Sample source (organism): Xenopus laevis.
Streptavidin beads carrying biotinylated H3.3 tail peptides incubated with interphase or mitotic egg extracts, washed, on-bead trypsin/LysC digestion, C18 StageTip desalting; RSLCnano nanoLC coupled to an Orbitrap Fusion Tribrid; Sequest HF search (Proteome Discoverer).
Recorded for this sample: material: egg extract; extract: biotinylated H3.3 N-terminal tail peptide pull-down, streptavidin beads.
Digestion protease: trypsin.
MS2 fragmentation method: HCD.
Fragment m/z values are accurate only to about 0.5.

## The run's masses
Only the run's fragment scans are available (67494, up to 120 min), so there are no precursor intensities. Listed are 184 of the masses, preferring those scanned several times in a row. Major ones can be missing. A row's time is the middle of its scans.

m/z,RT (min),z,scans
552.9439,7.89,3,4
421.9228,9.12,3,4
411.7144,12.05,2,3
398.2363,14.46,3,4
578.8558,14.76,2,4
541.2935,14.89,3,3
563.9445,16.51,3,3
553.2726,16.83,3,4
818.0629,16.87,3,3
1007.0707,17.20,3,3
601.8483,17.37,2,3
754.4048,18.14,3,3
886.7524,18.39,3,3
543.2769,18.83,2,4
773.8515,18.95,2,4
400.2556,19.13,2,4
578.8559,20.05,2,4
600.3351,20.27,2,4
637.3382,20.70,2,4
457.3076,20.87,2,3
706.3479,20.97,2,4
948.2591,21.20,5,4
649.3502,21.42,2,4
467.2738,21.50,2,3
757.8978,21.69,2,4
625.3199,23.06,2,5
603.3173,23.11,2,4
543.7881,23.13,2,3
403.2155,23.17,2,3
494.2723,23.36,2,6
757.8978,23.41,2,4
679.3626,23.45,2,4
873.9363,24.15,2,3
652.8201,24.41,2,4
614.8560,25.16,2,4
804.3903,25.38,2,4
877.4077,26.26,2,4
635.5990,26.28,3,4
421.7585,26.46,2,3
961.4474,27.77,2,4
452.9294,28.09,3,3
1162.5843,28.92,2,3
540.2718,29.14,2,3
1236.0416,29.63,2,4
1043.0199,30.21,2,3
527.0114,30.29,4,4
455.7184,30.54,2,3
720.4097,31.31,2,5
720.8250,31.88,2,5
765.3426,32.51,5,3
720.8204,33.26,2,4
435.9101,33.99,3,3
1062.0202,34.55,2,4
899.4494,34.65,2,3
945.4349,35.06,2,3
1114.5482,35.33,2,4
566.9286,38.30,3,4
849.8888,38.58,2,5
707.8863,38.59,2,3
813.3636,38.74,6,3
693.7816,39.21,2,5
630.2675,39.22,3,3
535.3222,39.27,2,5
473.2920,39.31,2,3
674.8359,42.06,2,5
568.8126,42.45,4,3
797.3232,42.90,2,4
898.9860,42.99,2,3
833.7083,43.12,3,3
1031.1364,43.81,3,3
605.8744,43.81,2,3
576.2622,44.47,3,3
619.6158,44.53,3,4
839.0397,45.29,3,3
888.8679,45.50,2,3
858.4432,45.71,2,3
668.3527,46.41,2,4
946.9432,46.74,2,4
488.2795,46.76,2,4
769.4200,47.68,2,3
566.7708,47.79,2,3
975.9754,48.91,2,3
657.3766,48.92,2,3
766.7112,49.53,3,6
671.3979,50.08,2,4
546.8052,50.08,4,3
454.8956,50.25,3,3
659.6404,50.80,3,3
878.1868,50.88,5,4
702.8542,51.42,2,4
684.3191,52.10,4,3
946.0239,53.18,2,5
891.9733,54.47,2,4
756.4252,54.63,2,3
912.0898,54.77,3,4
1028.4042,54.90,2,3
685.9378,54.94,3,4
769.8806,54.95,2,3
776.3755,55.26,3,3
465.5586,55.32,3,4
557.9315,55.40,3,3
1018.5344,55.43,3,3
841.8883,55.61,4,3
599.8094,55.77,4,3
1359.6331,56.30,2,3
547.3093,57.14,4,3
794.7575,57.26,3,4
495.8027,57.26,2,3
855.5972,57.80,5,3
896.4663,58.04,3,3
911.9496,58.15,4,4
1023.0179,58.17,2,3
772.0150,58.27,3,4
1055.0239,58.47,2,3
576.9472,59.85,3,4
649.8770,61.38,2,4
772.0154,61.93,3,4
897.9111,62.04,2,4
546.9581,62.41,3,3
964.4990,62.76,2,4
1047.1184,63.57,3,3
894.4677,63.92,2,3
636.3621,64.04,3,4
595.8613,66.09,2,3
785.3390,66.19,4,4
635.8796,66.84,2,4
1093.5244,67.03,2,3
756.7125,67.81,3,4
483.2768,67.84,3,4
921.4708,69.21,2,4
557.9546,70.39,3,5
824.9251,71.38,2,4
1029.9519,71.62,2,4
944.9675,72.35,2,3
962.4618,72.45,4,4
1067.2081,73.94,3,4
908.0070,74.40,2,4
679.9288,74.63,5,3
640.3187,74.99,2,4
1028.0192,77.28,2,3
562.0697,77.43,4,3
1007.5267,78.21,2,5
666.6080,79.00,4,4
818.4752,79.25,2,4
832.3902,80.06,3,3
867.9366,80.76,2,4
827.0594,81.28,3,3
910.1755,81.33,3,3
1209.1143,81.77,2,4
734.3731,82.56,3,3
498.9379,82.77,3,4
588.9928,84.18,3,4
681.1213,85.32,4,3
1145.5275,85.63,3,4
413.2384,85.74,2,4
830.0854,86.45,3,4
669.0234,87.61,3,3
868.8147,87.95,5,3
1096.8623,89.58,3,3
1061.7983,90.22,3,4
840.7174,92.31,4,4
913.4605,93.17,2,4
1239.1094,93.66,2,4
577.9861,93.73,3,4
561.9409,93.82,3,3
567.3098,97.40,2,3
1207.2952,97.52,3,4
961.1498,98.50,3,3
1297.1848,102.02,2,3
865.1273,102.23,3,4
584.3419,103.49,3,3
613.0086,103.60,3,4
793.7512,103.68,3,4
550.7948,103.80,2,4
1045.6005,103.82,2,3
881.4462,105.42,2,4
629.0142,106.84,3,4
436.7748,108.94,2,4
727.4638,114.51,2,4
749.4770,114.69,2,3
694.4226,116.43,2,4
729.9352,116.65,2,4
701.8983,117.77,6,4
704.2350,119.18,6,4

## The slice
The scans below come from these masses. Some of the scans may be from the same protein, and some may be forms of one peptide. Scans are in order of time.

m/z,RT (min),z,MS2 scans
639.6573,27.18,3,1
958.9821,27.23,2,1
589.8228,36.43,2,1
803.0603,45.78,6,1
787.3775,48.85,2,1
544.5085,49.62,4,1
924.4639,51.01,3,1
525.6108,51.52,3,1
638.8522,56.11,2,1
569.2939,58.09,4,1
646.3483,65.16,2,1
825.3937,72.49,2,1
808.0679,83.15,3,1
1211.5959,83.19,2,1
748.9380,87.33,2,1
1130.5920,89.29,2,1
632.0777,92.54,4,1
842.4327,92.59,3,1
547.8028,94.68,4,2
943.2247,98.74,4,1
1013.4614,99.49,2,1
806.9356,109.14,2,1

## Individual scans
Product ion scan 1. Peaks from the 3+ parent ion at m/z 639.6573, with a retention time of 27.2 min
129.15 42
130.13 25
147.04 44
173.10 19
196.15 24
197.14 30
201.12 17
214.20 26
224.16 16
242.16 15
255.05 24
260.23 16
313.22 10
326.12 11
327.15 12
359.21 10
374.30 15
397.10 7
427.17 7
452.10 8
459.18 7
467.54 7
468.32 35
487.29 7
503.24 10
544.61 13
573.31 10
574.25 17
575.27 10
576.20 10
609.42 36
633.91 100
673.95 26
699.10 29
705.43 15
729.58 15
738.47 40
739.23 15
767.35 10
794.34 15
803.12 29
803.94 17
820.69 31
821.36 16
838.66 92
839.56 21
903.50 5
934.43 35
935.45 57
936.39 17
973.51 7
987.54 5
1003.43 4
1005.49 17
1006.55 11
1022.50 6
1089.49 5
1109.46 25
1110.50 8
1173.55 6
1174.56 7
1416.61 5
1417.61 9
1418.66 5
Best hit: QLAEEEGTRSVVDENIK
Reliability: 99%
Peak assignments:
y1-H2O	129.15
y1	147.04
a2	214.20
b2-H2O	224.16
b2	242.16
y2	260.23
b3	313.22
y6++	359.21
y3	374.30
y8++	452.10
y4	503.24
y11++	609.42
precursor-H2O+++	633.91
y12++	673.95
y13++	738.47
y14++	803.12
y15++	838.66
y8	903.50

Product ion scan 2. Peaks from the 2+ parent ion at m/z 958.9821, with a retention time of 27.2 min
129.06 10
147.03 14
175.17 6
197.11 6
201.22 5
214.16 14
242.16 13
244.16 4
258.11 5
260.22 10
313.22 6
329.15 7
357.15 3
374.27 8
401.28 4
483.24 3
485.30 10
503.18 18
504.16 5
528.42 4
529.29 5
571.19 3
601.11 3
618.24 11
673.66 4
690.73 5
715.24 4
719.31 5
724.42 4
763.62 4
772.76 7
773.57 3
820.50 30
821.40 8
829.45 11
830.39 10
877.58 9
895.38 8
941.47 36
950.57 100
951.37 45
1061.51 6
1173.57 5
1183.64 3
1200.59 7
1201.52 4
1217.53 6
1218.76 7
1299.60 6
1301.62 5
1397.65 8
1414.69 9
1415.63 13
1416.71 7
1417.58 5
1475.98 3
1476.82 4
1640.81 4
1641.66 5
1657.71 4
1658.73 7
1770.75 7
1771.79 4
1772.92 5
The same neutral mass as scan 1, in a different charge state and at about the same time. The peaks in common include scan 1's b2, b3, y1, y2, y3 and y4.
Best hit: QLAEEEGTRSVVDENIK
Reliability: 99%
Peak assignments:
y1-H2O	129.06
y1	147.03
a2	214.16
b2	242.16
y2	260.22
b3	313.22
y3-NH3	357.15
y3	374.27
y4-H2O	485.30
y4	503.18
y4 iso1	504.16
b5	571.19
y5	618.24
b15-H2O++	820.50
b15++ or y15-H2O++	829.45
y16++	895.38
b11-NH3	1183.64
y11	1217.53
b12	1299.60
b13-NH3	1397.65
b13	1414.69
b15-NH3	1640.81
b15-NH3 iso1	1641.66
y15-NH3	1658.73

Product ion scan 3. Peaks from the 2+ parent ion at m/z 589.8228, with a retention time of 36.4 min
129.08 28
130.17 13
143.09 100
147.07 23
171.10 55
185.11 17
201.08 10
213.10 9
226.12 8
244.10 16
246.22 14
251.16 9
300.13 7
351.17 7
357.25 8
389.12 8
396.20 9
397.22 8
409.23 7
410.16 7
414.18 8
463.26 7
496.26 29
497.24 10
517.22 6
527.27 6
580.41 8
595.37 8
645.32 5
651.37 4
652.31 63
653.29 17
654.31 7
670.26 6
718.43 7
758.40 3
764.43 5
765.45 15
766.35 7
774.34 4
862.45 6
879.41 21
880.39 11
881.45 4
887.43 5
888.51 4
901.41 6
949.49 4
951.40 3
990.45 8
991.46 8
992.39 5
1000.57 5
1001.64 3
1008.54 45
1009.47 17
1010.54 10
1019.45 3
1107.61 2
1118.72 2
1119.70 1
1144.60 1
Best hit: AVENLGVSYVK
Reliability: 99%
Peak assignments:
y1-H2O	129.08
a2	143.09
y1	147.07
b2	171.10
y2	246.22
b3	300.13
b4-H2O	396.20
y3	409.23
b4	414.18
y4	496.26
y4 iso1	497.24
b5	527.27
y5	595.37
y6	652.31
y6 iso1	653.29
y7	765.45
y7 iso1	766.35
y8-NH3	862.45
y8	879.41
y8 iso1	880.39
y9-H2O	990.45
y9-NH3	991.46
y9-NH3 iso1	992.39
y9	1008.54
y9 iso1	1009.47
y10	1107.61

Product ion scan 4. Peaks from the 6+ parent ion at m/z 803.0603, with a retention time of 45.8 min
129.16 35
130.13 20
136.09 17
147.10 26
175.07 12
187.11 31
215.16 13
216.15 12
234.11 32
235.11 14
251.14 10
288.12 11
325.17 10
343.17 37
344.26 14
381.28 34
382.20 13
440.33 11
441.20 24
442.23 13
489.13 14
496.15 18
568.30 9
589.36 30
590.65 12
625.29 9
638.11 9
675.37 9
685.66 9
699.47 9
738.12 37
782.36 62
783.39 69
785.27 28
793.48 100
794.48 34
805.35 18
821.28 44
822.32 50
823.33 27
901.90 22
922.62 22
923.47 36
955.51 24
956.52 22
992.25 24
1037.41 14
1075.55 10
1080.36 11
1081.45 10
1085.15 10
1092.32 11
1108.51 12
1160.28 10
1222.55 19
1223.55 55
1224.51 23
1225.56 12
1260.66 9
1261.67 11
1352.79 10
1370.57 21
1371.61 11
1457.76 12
Best hit: not identified

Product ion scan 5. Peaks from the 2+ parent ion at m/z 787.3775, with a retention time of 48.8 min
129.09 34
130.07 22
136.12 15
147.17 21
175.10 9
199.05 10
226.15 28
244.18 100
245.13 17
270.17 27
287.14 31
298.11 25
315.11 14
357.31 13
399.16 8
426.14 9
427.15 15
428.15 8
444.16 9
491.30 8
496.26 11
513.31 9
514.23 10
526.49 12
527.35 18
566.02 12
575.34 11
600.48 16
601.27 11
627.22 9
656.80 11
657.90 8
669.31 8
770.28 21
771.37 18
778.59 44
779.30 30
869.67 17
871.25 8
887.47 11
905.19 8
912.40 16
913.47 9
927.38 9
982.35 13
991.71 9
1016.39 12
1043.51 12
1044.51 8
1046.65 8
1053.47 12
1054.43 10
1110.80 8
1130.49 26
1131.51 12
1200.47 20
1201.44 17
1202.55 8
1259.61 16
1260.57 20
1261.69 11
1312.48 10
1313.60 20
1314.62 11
Best hit: QWESMEAHAFLPK
Reliability: 99%
Peak assignments:
y1-H2O	129.09
y1	147.17
y2-H2O	226.15
y2	244.18
a2	287.14
b2-NH3	298.11
b2	315.11
y3	357.31
b3-H2O	426.14
b3-NH3	427.15
b3	444.16
b4-H2O	513.31
b4-NH3	514.23
y10++	566.02
y5	575.34
precursor-H2O++	778.59
y8	912.40
y8 iso1	913.47
b8-NH3	982.35
y9	1043.51
y9 iso1	1044.51
b9-NH3	1053.47
b9-NH3 iso1	1054.43
y10	1130.49
y10 iso1	1131.51
b10-NH3	1200.47
b10-NH3 iso1	1201.44
y11	1259.61
b11-H2O	1312.48
b11-NH3	1313.60
b11-NH3 iso1	1314.62

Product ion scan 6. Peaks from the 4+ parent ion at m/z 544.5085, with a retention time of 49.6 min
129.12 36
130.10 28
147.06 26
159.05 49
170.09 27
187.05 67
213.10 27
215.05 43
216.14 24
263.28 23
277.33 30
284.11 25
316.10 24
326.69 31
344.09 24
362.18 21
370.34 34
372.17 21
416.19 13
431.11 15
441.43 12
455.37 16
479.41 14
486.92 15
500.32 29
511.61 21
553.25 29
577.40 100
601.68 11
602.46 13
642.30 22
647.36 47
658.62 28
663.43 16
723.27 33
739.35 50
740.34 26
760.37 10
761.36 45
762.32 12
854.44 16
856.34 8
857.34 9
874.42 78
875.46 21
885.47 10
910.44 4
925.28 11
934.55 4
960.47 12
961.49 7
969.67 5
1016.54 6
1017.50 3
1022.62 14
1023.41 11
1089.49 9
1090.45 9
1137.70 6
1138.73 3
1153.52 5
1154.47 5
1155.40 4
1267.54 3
Best hit: HMFHVAWEDPADPYKGFK
Reliability: 99%
Peak assignments:
y1-H2O	129.12
y1	147.06
imm W	159.05
b4++	277.33
b5++	326.69
b6++	362.18
y6++	370.34
b3	416.19
b11+++	441.43
b7++	455.37
y9++	511.61
b4	553.25
b9++	577.40
y5	642.30
b6	723.27
y6	739.35
y6 iso1	740.34
y7	854.44
y8	925.28
y9	1022.62
y10	1137.70
y10 iso1	1138.73
b9	1153.52

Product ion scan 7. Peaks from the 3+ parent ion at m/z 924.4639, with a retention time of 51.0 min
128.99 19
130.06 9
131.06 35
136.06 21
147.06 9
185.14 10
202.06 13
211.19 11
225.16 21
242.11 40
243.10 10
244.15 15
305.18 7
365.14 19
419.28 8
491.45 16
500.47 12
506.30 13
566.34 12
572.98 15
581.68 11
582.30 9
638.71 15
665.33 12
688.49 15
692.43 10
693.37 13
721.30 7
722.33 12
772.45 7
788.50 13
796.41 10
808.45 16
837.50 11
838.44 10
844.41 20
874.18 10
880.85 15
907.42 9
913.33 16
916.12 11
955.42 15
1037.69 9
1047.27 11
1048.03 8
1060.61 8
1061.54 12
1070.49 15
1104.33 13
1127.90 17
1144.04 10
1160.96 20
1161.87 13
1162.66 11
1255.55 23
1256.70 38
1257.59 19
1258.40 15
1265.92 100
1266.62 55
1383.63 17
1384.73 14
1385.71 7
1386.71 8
Best hit: LQPLLNHLSHSYIGQDFSSQSNTGK
Reliability: 99%
Peak assignments:
imm Y	136.06
y1	147.06
b2-NH3	225.16
b2	242.11
y3	305.18
y4	419.28
y5	506.30
b12-H2O++	693.37
y7	721.30
a7	788.50
y8	808.45
y23+++	844.41
y9	955.42
y19++	1047.27
b19-H2O++	1060.61
y10	1070.49
y20++	1104.33
y21++	1160.96
y12	1255.55
y23-H2O++	1256.70
y23++	1265.92
b12-NH3	1386.71

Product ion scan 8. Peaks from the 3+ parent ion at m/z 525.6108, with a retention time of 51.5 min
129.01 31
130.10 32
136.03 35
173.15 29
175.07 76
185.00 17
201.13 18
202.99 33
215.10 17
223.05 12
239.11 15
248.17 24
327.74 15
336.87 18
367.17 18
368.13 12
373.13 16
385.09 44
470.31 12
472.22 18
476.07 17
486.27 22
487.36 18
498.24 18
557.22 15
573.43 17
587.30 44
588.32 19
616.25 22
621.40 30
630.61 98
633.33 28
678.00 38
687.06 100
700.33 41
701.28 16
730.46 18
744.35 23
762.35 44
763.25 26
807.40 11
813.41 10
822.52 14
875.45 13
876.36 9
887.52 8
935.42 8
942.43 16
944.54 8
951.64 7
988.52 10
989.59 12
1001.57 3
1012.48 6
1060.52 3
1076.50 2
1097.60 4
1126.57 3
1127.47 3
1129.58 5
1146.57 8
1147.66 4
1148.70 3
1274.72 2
Best hit: DSIDRLIEFTHTK
Reliability: 99%
Peak assignments:
y1-H2O	129.01
y1-NH3	130.10
a2	175.07
b2-H2O	185.00
b2	202.99
y2	248.17
y3-H2O	367.17
y3	385.09
b8++	472.22
y4	486.27
b5	587.30
b5 iso1	588.32
y5-NH3	616.25
y10-H2O++	621.40
y10++	630.61
y5	633.33
y11-H2O++	678.00
y11++	687.06
b6	700.33
b6 iso1	701.28
y12++	730.46
y6-H2O	744.35
y6	762.35
y6 iso1	763.25
b7	813.41
y7	875.45
y7 iso1	876.36
b8	942.43
y8	988.52
y9-H2O	1126.57

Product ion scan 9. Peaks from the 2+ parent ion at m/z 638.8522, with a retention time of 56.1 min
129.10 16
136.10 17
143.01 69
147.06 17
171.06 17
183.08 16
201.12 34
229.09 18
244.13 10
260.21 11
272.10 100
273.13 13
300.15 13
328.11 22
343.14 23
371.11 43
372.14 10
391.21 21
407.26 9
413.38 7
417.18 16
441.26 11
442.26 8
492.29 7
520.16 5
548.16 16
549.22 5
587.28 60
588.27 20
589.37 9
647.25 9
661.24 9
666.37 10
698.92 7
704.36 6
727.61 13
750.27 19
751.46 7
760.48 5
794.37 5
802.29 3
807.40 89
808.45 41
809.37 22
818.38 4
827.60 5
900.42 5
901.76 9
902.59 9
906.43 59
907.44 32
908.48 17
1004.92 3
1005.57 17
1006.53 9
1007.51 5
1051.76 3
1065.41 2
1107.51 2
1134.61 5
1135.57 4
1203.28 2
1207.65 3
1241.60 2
Best hit: AAEVVGYPVMIK
Reliability: 99%
Peak assignments:
y1-H2O	129.10
imm Y	136.10
b2	143.01
y1	147.06
a3	244.13
y2	260.21
b3	272.10
a4	343.14
b4	371.11
b4 iso1	372.14
y3	391.21
y5	587.28
y5 iso1	588.27
y6	750.27
y6 iso1	751.46
y7	807.40
y7 iso1	808.45
y8	906.43
y8 iso1	907.44
y9	1005.57
y9 iso1	1006.53
y10	1134.61
y10 iso1	1135.57

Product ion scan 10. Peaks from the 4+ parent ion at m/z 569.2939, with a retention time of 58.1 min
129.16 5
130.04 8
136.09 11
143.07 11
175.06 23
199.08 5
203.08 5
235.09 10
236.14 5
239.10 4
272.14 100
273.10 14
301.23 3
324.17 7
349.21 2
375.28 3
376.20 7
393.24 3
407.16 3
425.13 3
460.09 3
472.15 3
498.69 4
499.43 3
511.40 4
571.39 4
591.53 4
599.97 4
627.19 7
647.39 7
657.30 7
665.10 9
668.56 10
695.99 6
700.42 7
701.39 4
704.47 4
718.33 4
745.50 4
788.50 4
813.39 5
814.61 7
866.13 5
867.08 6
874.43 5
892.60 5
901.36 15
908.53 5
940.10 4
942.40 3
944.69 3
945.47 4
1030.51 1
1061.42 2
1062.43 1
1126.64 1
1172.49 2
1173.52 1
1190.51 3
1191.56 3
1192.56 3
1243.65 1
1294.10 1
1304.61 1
Against scan 8, the neutral mass is about 699.34 Da heavier. Recurring here: scan 8's b2, b7 and b8.
Best hit: DSIDRLIEFTHTKAPYDPR
Reliability: 99%
Peak assignments:
imm Y	136.09
y1 or a2	175.06
b2	203.08
y2	272.14
y5++	324.17
y5	647.39
b17+++	668.56
y6	718.33
b7	813.39
b14++	814.61
b8	942.40
b16++	944.69
b10	1190.51

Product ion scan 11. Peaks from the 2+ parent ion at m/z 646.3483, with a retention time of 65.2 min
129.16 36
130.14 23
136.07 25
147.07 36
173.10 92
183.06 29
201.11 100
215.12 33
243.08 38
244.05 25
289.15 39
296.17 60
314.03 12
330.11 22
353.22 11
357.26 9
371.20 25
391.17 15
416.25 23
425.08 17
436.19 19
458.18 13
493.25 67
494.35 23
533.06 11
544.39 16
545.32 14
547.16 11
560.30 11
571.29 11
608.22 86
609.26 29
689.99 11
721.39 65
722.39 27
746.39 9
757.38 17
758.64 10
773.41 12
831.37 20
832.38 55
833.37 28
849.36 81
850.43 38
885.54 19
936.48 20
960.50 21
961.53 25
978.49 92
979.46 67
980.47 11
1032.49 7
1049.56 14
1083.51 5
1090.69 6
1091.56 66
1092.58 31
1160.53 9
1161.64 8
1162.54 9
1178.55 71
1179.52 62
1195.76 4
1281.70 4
Best hit: ISLEQIDGFAAK
Reliability: 99%
Peak assignments:
y1-H2O	129.16
y1	147.07
a2	173.10
b2-H2O	183.06
b2	201.11
y3	289.15
b3-H2O	296.17
b3	314.03
b4-H2O or y8++	425.08
y4	436.19
y5	493.25
y5 iso1	494.35
b5	571.29
y6	608.22
y6 iso1	609.26
y7	721.39
y7 iso1	722.39
y8-H2O	831.37
y8	849.36
y8 iso1	850.43
y9-H2O	960.50
y9	978.49
y9 iso1	979.46
y10	1091.56
y10 iso1	1092.58
y11-H2O	1160.53
y11-H2O iso1	1161.64
y11	1178.55
y11 iso1	1179.52

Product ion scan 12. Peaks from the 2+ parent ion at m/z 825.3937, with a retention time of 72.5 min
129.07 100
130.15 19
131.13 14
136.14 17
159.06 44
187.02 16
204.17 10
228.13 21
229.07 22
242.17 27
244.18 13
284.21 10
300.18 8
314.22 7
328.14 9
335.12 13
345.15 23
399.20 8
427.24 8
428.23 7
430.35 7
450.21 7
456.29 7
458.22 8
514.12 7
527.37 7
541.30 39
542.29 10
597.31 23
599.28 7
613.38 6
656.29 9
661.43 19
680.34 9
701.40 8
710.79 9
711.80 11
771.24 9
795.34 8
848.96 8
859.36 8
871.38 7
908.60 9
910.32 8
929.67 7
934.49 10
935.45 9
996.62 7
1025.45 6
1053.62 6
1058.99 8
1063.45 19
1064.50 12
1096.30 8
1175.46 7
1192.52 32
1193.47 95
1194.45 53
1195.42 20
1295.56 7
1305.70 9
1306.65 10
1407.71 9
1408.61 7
Best hit: SAWLEEYDDPVIGR
Reliability: 99%
Peak assignments:
imm Y	136.14
y3-NH3 or b3-NH3	328.14
b3 or y3	345.15
y4-NH3	427.24
a4	430.35
b4	458.22
y5	541.30
y5 iso1	542.29
y6	656.29
y7	771.24
y8	934.49
y9	1063.45
y9 iso1	1064.50
y10-NH3	1175.46
y10	1192.52
y11	1305.70

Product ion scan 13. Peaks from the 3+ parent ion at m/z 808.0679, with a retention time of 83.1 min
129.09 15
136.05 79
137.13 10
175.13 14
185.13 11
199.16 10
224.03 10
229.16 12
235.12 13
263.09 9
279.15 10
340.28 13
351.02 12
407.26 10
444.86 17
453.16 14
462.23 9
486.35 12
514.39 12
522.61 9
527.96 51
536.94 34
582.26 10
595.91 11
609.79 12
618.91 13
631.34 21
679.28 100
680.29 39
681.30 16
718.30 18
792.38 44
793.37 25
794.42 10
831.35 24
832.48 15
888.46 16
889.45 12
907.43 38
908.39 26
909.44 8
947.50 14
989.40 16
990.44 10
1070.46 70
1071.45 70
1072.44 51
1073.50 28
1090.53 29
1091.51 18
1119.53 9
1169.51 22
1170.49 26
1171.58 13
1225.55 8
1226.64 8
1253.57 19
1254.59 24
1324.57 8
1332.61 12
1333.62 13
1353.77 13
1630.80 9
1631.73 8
Best hit: RFQAQSLGTTYVYDIPEMFR
Reliability: 99%
Peak assignments:
a1	129.09
imm Y	136.05
y1	175.13
y5++	340.28
b8++	444.86
y3	453.16
b10-H2O++	536.94
y4	582.26
b5	631.34
y5	679.28
y5 iso1	680.29
b6	718.30
y6	792.38
y6 iso1	793.37
b7	831.35
b7 iso1	832.48
b8	888.46
y7	907.43
y7 iso1	908.39
b9	989.40
b9 iso1	990.44
y8	1070.46
b10	1090.53
b10 iso1	1091.51
y9	1169.51
b11	1253.57
y10	1332.61
y10 iso1	1333.62
b14	1630.80
b14 iso1	1631.73

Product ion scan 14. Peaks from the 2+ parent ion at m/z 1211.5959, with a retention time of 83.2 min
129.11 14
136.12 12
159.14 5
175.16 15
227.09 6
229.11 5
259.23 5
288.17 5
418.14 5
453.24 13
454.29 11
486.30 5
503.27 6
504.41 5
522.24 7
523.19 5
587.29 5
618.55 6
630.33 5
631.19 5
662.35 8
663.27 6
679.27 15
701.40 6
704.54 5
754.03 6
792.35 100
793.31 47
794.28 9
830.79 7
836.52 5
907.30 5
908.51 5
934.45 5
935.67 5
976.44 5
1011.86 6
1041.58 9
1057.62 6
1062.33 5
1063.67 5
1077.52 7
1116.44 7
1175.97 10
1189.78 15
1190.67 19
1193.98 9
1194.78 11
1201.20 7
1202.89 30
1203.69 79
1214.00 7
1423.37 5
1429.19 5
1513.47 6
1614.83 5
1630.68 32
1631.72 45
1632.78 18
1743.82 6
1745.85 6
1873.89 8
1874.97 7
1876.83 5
The same neutral mass as scan 13, at another charge and at about the same time. The peaks in common include that scan's b14, y1, y3, y5, y6 and y7.
Best hit: RFQAQSLGTTYVYDIPEMFR
Reliability: 90%
Peak assignments:
a1	129.11
imm Y	136.12
y1	175.16
y3	453.24
b4-NH3	486.30
b4	503.27
y5-NH3	662.35
y5	679.27
b6-NH3	701.40
y6	792.35
y6 iso1	793.31
y7	907.30
precursor-H2O++	1202.89
b14	1630.68
b15	1743.82

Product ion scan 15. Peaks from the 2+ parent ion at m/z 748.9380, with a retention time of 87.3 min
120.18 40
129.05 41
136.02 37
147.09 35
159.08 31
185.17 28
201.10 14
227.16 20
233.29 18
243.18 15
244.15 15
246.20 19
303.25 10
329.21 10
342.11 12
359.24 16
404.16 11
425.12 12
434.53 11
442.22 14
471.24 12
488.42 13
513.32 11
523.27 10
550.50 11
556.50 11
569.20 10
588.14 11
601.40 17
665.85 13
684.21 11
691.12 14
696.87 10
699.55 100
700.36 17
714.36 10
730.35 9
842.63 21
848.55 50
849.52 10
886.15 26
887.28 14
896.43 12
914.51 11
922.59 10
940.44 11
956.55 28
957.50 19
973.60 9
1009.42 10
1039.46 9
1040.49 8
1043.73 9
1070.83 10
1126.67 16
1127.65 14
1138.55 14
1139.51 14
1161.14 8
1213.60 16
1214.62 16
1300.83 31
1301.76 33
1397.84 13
Best hit: VPSSGINQILELVK
Reliability: 99%
Peak assignments:
y1-H2O	129.05
y1	147.09
y2	246.20
y3	359.24
y4-NH3	471.24
y4	488.42
a6	513.32
b6-H2O	523.27
y5	601.40
y13++	699.55
y6	714.36
y7	842.63
b9	896.43
y8	956.55
y8 iso1	957.50
b10	1009.42
y10	1126.67
y10 iso1	1127.65
b11	1138.55
y11	1213.60
y12	1300.83
y13	1397.84

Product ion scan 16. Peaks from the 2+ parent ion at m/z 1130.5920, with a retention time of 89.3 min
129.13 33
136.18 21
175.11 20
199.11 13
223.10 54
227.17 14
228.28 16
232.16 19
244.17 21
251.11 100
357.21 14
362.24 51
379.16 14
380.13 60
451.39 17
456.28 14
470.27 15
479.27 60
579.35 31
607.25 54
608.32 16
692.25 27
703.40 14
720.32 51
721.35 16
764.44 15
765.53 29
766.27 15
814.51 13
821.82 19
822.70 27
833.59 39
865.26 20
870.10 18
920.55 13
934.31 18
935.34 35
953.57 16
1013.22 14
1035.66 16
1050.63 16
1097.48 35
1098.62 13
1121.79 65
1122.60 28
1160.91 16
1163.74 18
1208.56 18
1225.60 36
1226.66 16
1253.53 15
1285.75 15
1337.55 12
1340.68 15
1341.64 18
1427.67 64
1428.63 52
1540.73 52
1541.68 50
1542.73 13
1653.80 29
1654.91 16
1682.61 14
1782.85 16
Best hit: HLEVQILSDQYGNAISLFGR
Reliability: 99%
Peak assignments:
imm Y	136.18
y1	175.11
a2	223.10
y2	232.16
b2	251.11
y3	379.16
b3	380.13
b4	479.27
y5	579.35
b5	607.25
b5 iso1	608.32
b6-NH3	703.40
b6	720.32
b6 iso1	721.35
b7	833.59
b8	920.55
y10	1097.48
y10 iso1	1098.62
precursor-H2O++	1121.79
y11-NH3	1208.56
y11	1225.60
y11 iso1	1226.66
y12	1340.68
y13	1427.67
y13 iso1	1428.63
y14	1540.73
y14 iso1	1541.68
y15	1653.80
y15 iso1	1654.91

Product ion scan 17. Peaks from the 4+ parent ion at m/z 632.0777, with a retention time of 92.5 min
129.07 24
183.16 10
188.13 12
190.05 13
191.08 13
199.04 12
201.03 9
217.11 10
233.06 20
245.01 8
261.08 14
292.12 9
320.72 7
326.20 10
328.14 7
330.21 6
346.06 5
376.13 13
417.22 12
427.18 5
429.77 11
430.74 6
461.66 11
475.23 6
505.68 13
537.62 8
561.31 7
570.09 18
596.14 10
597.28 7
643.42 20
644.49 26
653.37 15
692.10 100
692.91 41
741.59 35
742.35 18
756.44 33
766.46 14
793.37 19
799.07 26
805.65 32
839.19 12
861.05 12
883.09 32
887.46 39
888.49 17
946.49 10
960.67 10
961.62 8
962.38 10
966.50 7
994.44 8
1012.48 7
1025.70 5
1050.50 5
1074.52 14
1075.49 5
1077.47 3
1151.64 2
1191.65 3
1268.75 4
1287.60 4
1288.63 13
Best hit: MEDTEFYKVPFQAALDLVRPR
Reliability: 99%
Peak assignments:
a2	233.06
b2	261.08
y5++	320.72
b3	376.13
y14+++	537.62
y10++	570.09
y11++	643.42
y12++	692.10
y13++	741.59
y20+++	799.07
y14++	805.65
y15++	887.46
y16++	960.67
y11-NH3	1268.75

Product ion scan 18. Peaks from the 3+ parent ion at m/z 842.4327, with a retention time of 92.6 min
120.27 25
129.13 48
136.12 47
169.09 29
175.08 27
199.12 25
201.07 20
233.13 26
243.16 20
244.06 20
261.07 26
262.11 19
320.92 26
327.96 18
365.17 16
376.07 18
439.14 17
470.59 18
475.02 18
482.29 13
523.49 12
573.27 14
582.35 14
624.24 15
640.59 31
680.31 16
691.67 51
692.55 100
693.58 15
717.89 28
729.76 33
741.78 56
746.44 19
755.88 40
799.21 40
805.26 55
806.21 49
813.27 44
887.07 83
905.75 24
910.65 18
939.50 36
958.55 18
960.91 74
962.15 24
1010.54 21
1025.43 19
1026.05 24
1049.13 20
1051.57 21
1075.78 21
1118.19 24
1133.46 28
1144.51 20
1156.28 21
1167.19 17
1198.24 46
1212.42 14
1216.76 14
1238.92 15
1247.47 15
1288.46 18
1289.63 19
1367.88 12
The same neutral mass as scan 17, in a different charge state and at about the same time. Shared peaks include that scan's b3, y5++, y12++, y13++, y14++, y15++, y16++ and y20+++.
Best hit: MEDTEFYKVPFQAALDLVRPR
Reliability: 99%
Peak assignments:
imm F	120.27
imm Y	136.12
y1	175.08
a2	233.13
b2-H2O	243.16
b2	261.07
y5++	320.92
b3	376.07
y8++	470.59
y5	640.59
y12++	691.67
y13++	741.78
y19+++	755.88
y20+++	799.21
y14++	805.26
y15++	887.07
y8	939.50
y16++	960.91
y9	1010.54
y17++	1025.43
y18++	1075.78
y19++	1133.46
b20-H2O++	1167.19

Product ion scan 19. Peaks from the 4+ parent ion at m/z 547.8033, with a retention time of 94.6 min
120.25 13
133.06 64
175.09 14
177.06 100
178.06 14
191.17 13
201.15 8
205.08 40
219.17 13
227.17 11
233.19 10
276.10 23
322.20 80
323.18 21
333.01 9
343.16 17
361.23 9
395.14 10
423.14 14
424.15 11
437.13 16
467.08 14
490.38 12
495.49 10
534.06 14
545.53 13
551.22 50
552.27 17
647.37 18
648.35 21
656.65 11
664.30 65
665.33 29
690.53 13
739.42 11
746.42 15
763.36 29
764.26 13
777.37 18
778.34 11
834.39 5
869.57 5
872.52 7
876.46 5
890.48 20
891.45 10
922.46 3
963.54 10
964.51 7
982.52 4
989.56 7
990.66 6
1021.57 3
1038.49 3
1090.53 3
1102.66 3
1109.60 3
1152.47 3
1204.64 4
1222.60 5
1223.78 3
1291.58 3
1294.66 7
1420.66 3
Best hit: GFAFIPHKDIVSIVLNDFR
Reliability: 99%
Peak assignments:
y1	175.09
a2	177.06
b2	205.08
y3++	219.17
b3	276.10
y2	322.20
a4	395.14
b4	423.14
y3	437.13
y4	551.22
y4 iso1	552.27
y5-NH3	647.37
b12-NH3++ or b12-H2O++	648.35
y5	664.30
y5 iso1	665.33
y6-NH3	746.42
y6	763.36
y6 iso1	764.26
y8	963.54
y8 iso1	964.51
b10-NH3	1109.60
b12-H2O	1294.66

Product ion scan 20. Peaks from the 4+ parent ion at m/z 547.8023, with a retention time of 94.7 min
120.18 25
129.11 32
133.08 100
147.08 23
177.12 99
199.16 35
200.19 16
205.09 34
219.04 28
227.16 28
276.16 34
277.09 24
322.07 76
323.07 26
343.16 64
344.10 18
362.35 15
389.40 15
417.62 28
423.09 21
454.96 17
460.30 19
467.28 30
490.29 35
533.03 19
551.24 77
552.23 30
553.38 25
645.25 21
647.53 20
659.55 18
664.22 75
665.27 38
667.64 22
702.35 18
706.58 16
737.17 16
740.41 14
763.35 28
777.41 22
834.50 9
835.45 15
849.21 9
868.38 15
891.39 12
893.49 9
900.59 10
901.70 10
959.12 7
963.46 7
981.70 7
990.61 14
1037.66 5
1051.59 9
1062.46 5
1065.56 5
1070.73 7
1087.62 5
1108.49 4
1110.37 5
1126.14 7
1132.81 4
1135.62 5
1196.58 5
The same precursor as scan 19 and at about the same time. The peaks in common include that scan's b2, b4, y2, y3++, y4, y5, y6 and y8.
Best hit: GFAFIPHKDIVSIVLNDFR
Reliability: 99%
Peak assignments:
imm F	120.18
a2	177.12
b2	205.09
y3++	219.04
b3 or y4++	276.16
y2	322.07
b4	423.09
y4	551.24
y4 iso1	552.23
y5	664.22
y5 iso1	665.27
y6	763.35
y8	963.46
y9	1062.46
b10-H2O	1108.49

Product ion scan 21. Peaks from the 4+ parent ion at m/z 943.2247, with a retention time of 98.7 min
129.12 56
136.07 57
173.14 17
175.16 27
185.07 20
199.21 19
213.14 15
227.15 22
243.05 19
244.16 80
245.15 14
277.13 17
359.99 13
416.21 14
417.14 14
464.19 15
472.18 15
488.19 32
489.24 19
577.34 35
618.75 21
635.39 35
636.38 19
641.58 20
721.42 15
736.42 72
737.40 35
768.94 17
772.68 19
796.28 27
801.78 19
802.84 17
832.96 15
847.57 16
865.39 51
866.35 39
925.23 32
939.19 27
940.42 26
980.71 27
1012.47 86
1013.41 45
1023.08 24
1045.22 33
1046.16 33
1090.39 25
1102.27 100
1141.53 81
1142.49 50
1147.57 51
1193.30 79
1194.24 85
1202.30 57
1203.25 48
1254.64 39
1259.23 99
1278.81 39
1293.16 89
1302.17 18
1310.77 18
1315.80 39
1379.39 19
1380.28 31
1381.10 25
Best hit: KGDLYPSSLQFYQHPPTENISLIEFETFAIER
Reliability: 98%
Peak assignments:
imm Y	136.07
y1	175.16
y4	488.19
b5	577.34
b11++	618.75
y5	635.39
y5 iso1	636.38
y6	736.42
y6 iso1	737.40
b20+++	772.68
b21+++	801.78
b14++	832.96
y7	865.39
b17++	980.71
y8	1012.47
y8 iso1	1013.41
b18++	1045.22
b27+++	1046.16
b19++	1102.27
y9	1141.53
y9 iso1	1142.49
b21++	1202.30
y10	1254.64

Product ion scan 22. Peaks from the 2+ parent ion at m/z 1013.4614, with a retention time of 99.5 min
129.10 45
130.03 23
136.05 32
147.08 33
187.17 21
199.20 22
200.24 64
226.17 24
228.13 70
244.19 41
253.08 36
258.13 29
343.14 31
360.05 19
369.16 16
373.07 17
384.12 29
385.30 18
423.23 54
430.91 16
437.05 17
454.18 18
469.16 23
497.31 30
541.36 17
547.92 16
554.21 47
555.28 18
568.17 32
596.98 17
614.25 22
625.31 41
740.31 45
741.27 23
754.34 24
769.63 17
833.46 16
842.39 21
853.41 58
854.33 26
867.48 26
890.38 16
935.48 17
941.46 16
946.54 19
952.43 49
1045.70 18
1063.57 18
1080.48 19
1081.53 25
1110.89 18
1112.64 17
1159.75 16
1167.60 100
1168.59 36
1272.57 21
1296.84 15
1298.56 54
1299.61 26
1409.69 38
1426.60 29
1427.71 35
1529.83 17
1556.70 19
Best hit: NLDQEQMSQVLDAMFEK
Reliability: 90%
Peak assignments:
y1-H2O	129.10
y1	147.08
a2	200.24
b2	228.13
y2-H2O	258.13
b3	343.14
y3	423.23
b4-NH3	454.18
y4	554.21
y4 iso1	555.28
y5	625.31
y6	740.31
y6 iso1	741.27
y14-H2O++	833.46
b7-NH3 or y14++	842.39
y7	853.41
y7 iso1	854.33
y8-NH3	935.48
y8	952.43
y9-NH3	1063.57
y9	1080.48
y10	1167.60
y10 iso1	1168.59
y11	1298.56
y11 iso1	1299.61
y12	1426.60

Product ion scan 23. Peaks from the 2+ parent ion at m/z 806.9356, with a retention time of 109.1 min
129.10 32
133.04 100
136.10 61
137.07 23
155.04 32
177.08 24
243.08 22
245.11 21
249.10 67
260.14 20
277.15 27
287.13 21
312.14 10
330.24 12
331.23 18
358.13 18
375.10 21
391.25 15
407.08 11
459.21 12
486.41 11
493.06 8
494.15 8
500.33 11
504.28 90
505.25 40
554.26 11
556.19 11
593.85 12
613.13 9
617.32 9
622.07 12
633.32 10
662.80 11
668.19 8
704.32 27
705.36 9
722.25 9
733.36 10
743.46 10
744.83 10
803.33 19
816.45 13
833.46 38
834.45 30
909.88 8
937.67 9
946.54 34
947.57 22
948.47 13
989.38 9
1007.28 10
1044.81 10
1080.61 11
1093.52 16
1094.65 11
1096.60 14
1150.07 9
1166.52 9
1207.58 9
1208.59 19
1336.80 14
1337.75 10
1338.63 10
Best hit: LYENFIESLPFLK
Reliability: 99%
Peak assignments:
y1-H2O	129.10
imm Y	136.10
a2	249.10
y2	260.14
b2	277.15
y4	504.28
y4 iso1	505.25
y5	617.32
y6	704.32
y6 iso1	705.36
y7-NH3	816.45
y7	833.46
y8	946.54
y8 iso1	947.57
y9	1093.52
y9 iso1	1094.65
y10	1207.58
y11	1336.80
y11 iso1	1337.75

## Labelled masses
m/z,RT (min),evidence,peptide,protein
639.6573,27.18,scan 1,QLAEEEGTRSVVDENIK,acaca.S
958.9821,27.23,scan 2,QLAEEEGTRSVVDENIK,acaca.S
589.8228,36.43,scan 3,AVENLGVSYVK,prim2.S
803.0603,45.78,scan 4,unknown,-
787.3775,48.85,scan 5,QWESMEAHAFLPK,acaca.S
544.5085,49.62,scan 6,HMFHVAWEDPADPYKGFK,acaca.S
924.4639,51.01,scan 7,LQPLLNHLSHSYIGQDFSSQSNTGK,prim2.S
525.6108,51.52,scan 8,DSIDRLIEFTHTK,acaca.S
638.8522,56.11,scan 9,AAEVVGYPVMIK,acaca.S
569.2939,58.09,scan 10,DSIDRLIEFTHTKAPYDPR,acaca.S
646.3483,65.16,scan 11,ISLEQIDGFAAK,prim2.S
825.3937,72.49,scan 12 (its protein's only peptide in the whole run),SAWLEEYDDPVIGR,p4ha2.L (rests on one peptide)
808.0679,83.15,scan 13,RFQAQSLGTTYVYDIPEMFR,acaca.S
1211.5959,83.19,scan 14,RFQAQSLGTTYVYDIPEMFR,acaca.S
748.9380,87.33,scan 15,VPSSGINQILELVK,prim2.S
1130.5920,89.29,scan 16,HLEVQILSDQYGNAISLFGR,acaca.S
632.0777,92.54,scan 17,MEDTEFYKVPFQAALDLVRPR,prim2.S
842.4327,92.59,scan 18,MEDTEFYKVPFQAALDLVRPR,prim2.S
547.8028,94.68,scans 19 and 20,GFAFIPHKDIVSIVLNDFR,prim2.S
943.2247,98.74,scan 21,KGDLYPSSLQFYQHPPTENISLIEFETFAIER,prim2.S
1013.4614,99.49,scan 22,NLDQEQMSQVLDAMFEK,prkar2b.S
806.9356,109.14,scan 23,LYENFIESLPFLK,prkar2b.S

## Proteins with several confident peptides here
- Scans 1, 2, 5, 6, 8, 9, 10, 13, 14 and 16: 8 peptides of acetyl-CoA carboxylase (acaca.S, A0A1L8H7I7). These scans cover residues 300-311, 357-376, 1589-1608, 1614-1626, 1734-1751, 1919-1937 and 2279-2295 of its 2349 residues.
- Scans 3, 7, 11, 15, 17, 18, 19, 20 and 21: 7 peptides of DNA primase large subunit (prim2.S, A0A1L8G3G3). These scans cover residues 20-51, 57-67, 184-204, 211-229, 252-288 and 409-422 of its 513 residues.
- Scans 22 and 23: 2 peptides of MGC83177 protein (prkar2b.S, Q6NTM8). These scans cover residues 141-157 and 250-262 of its 402 residues.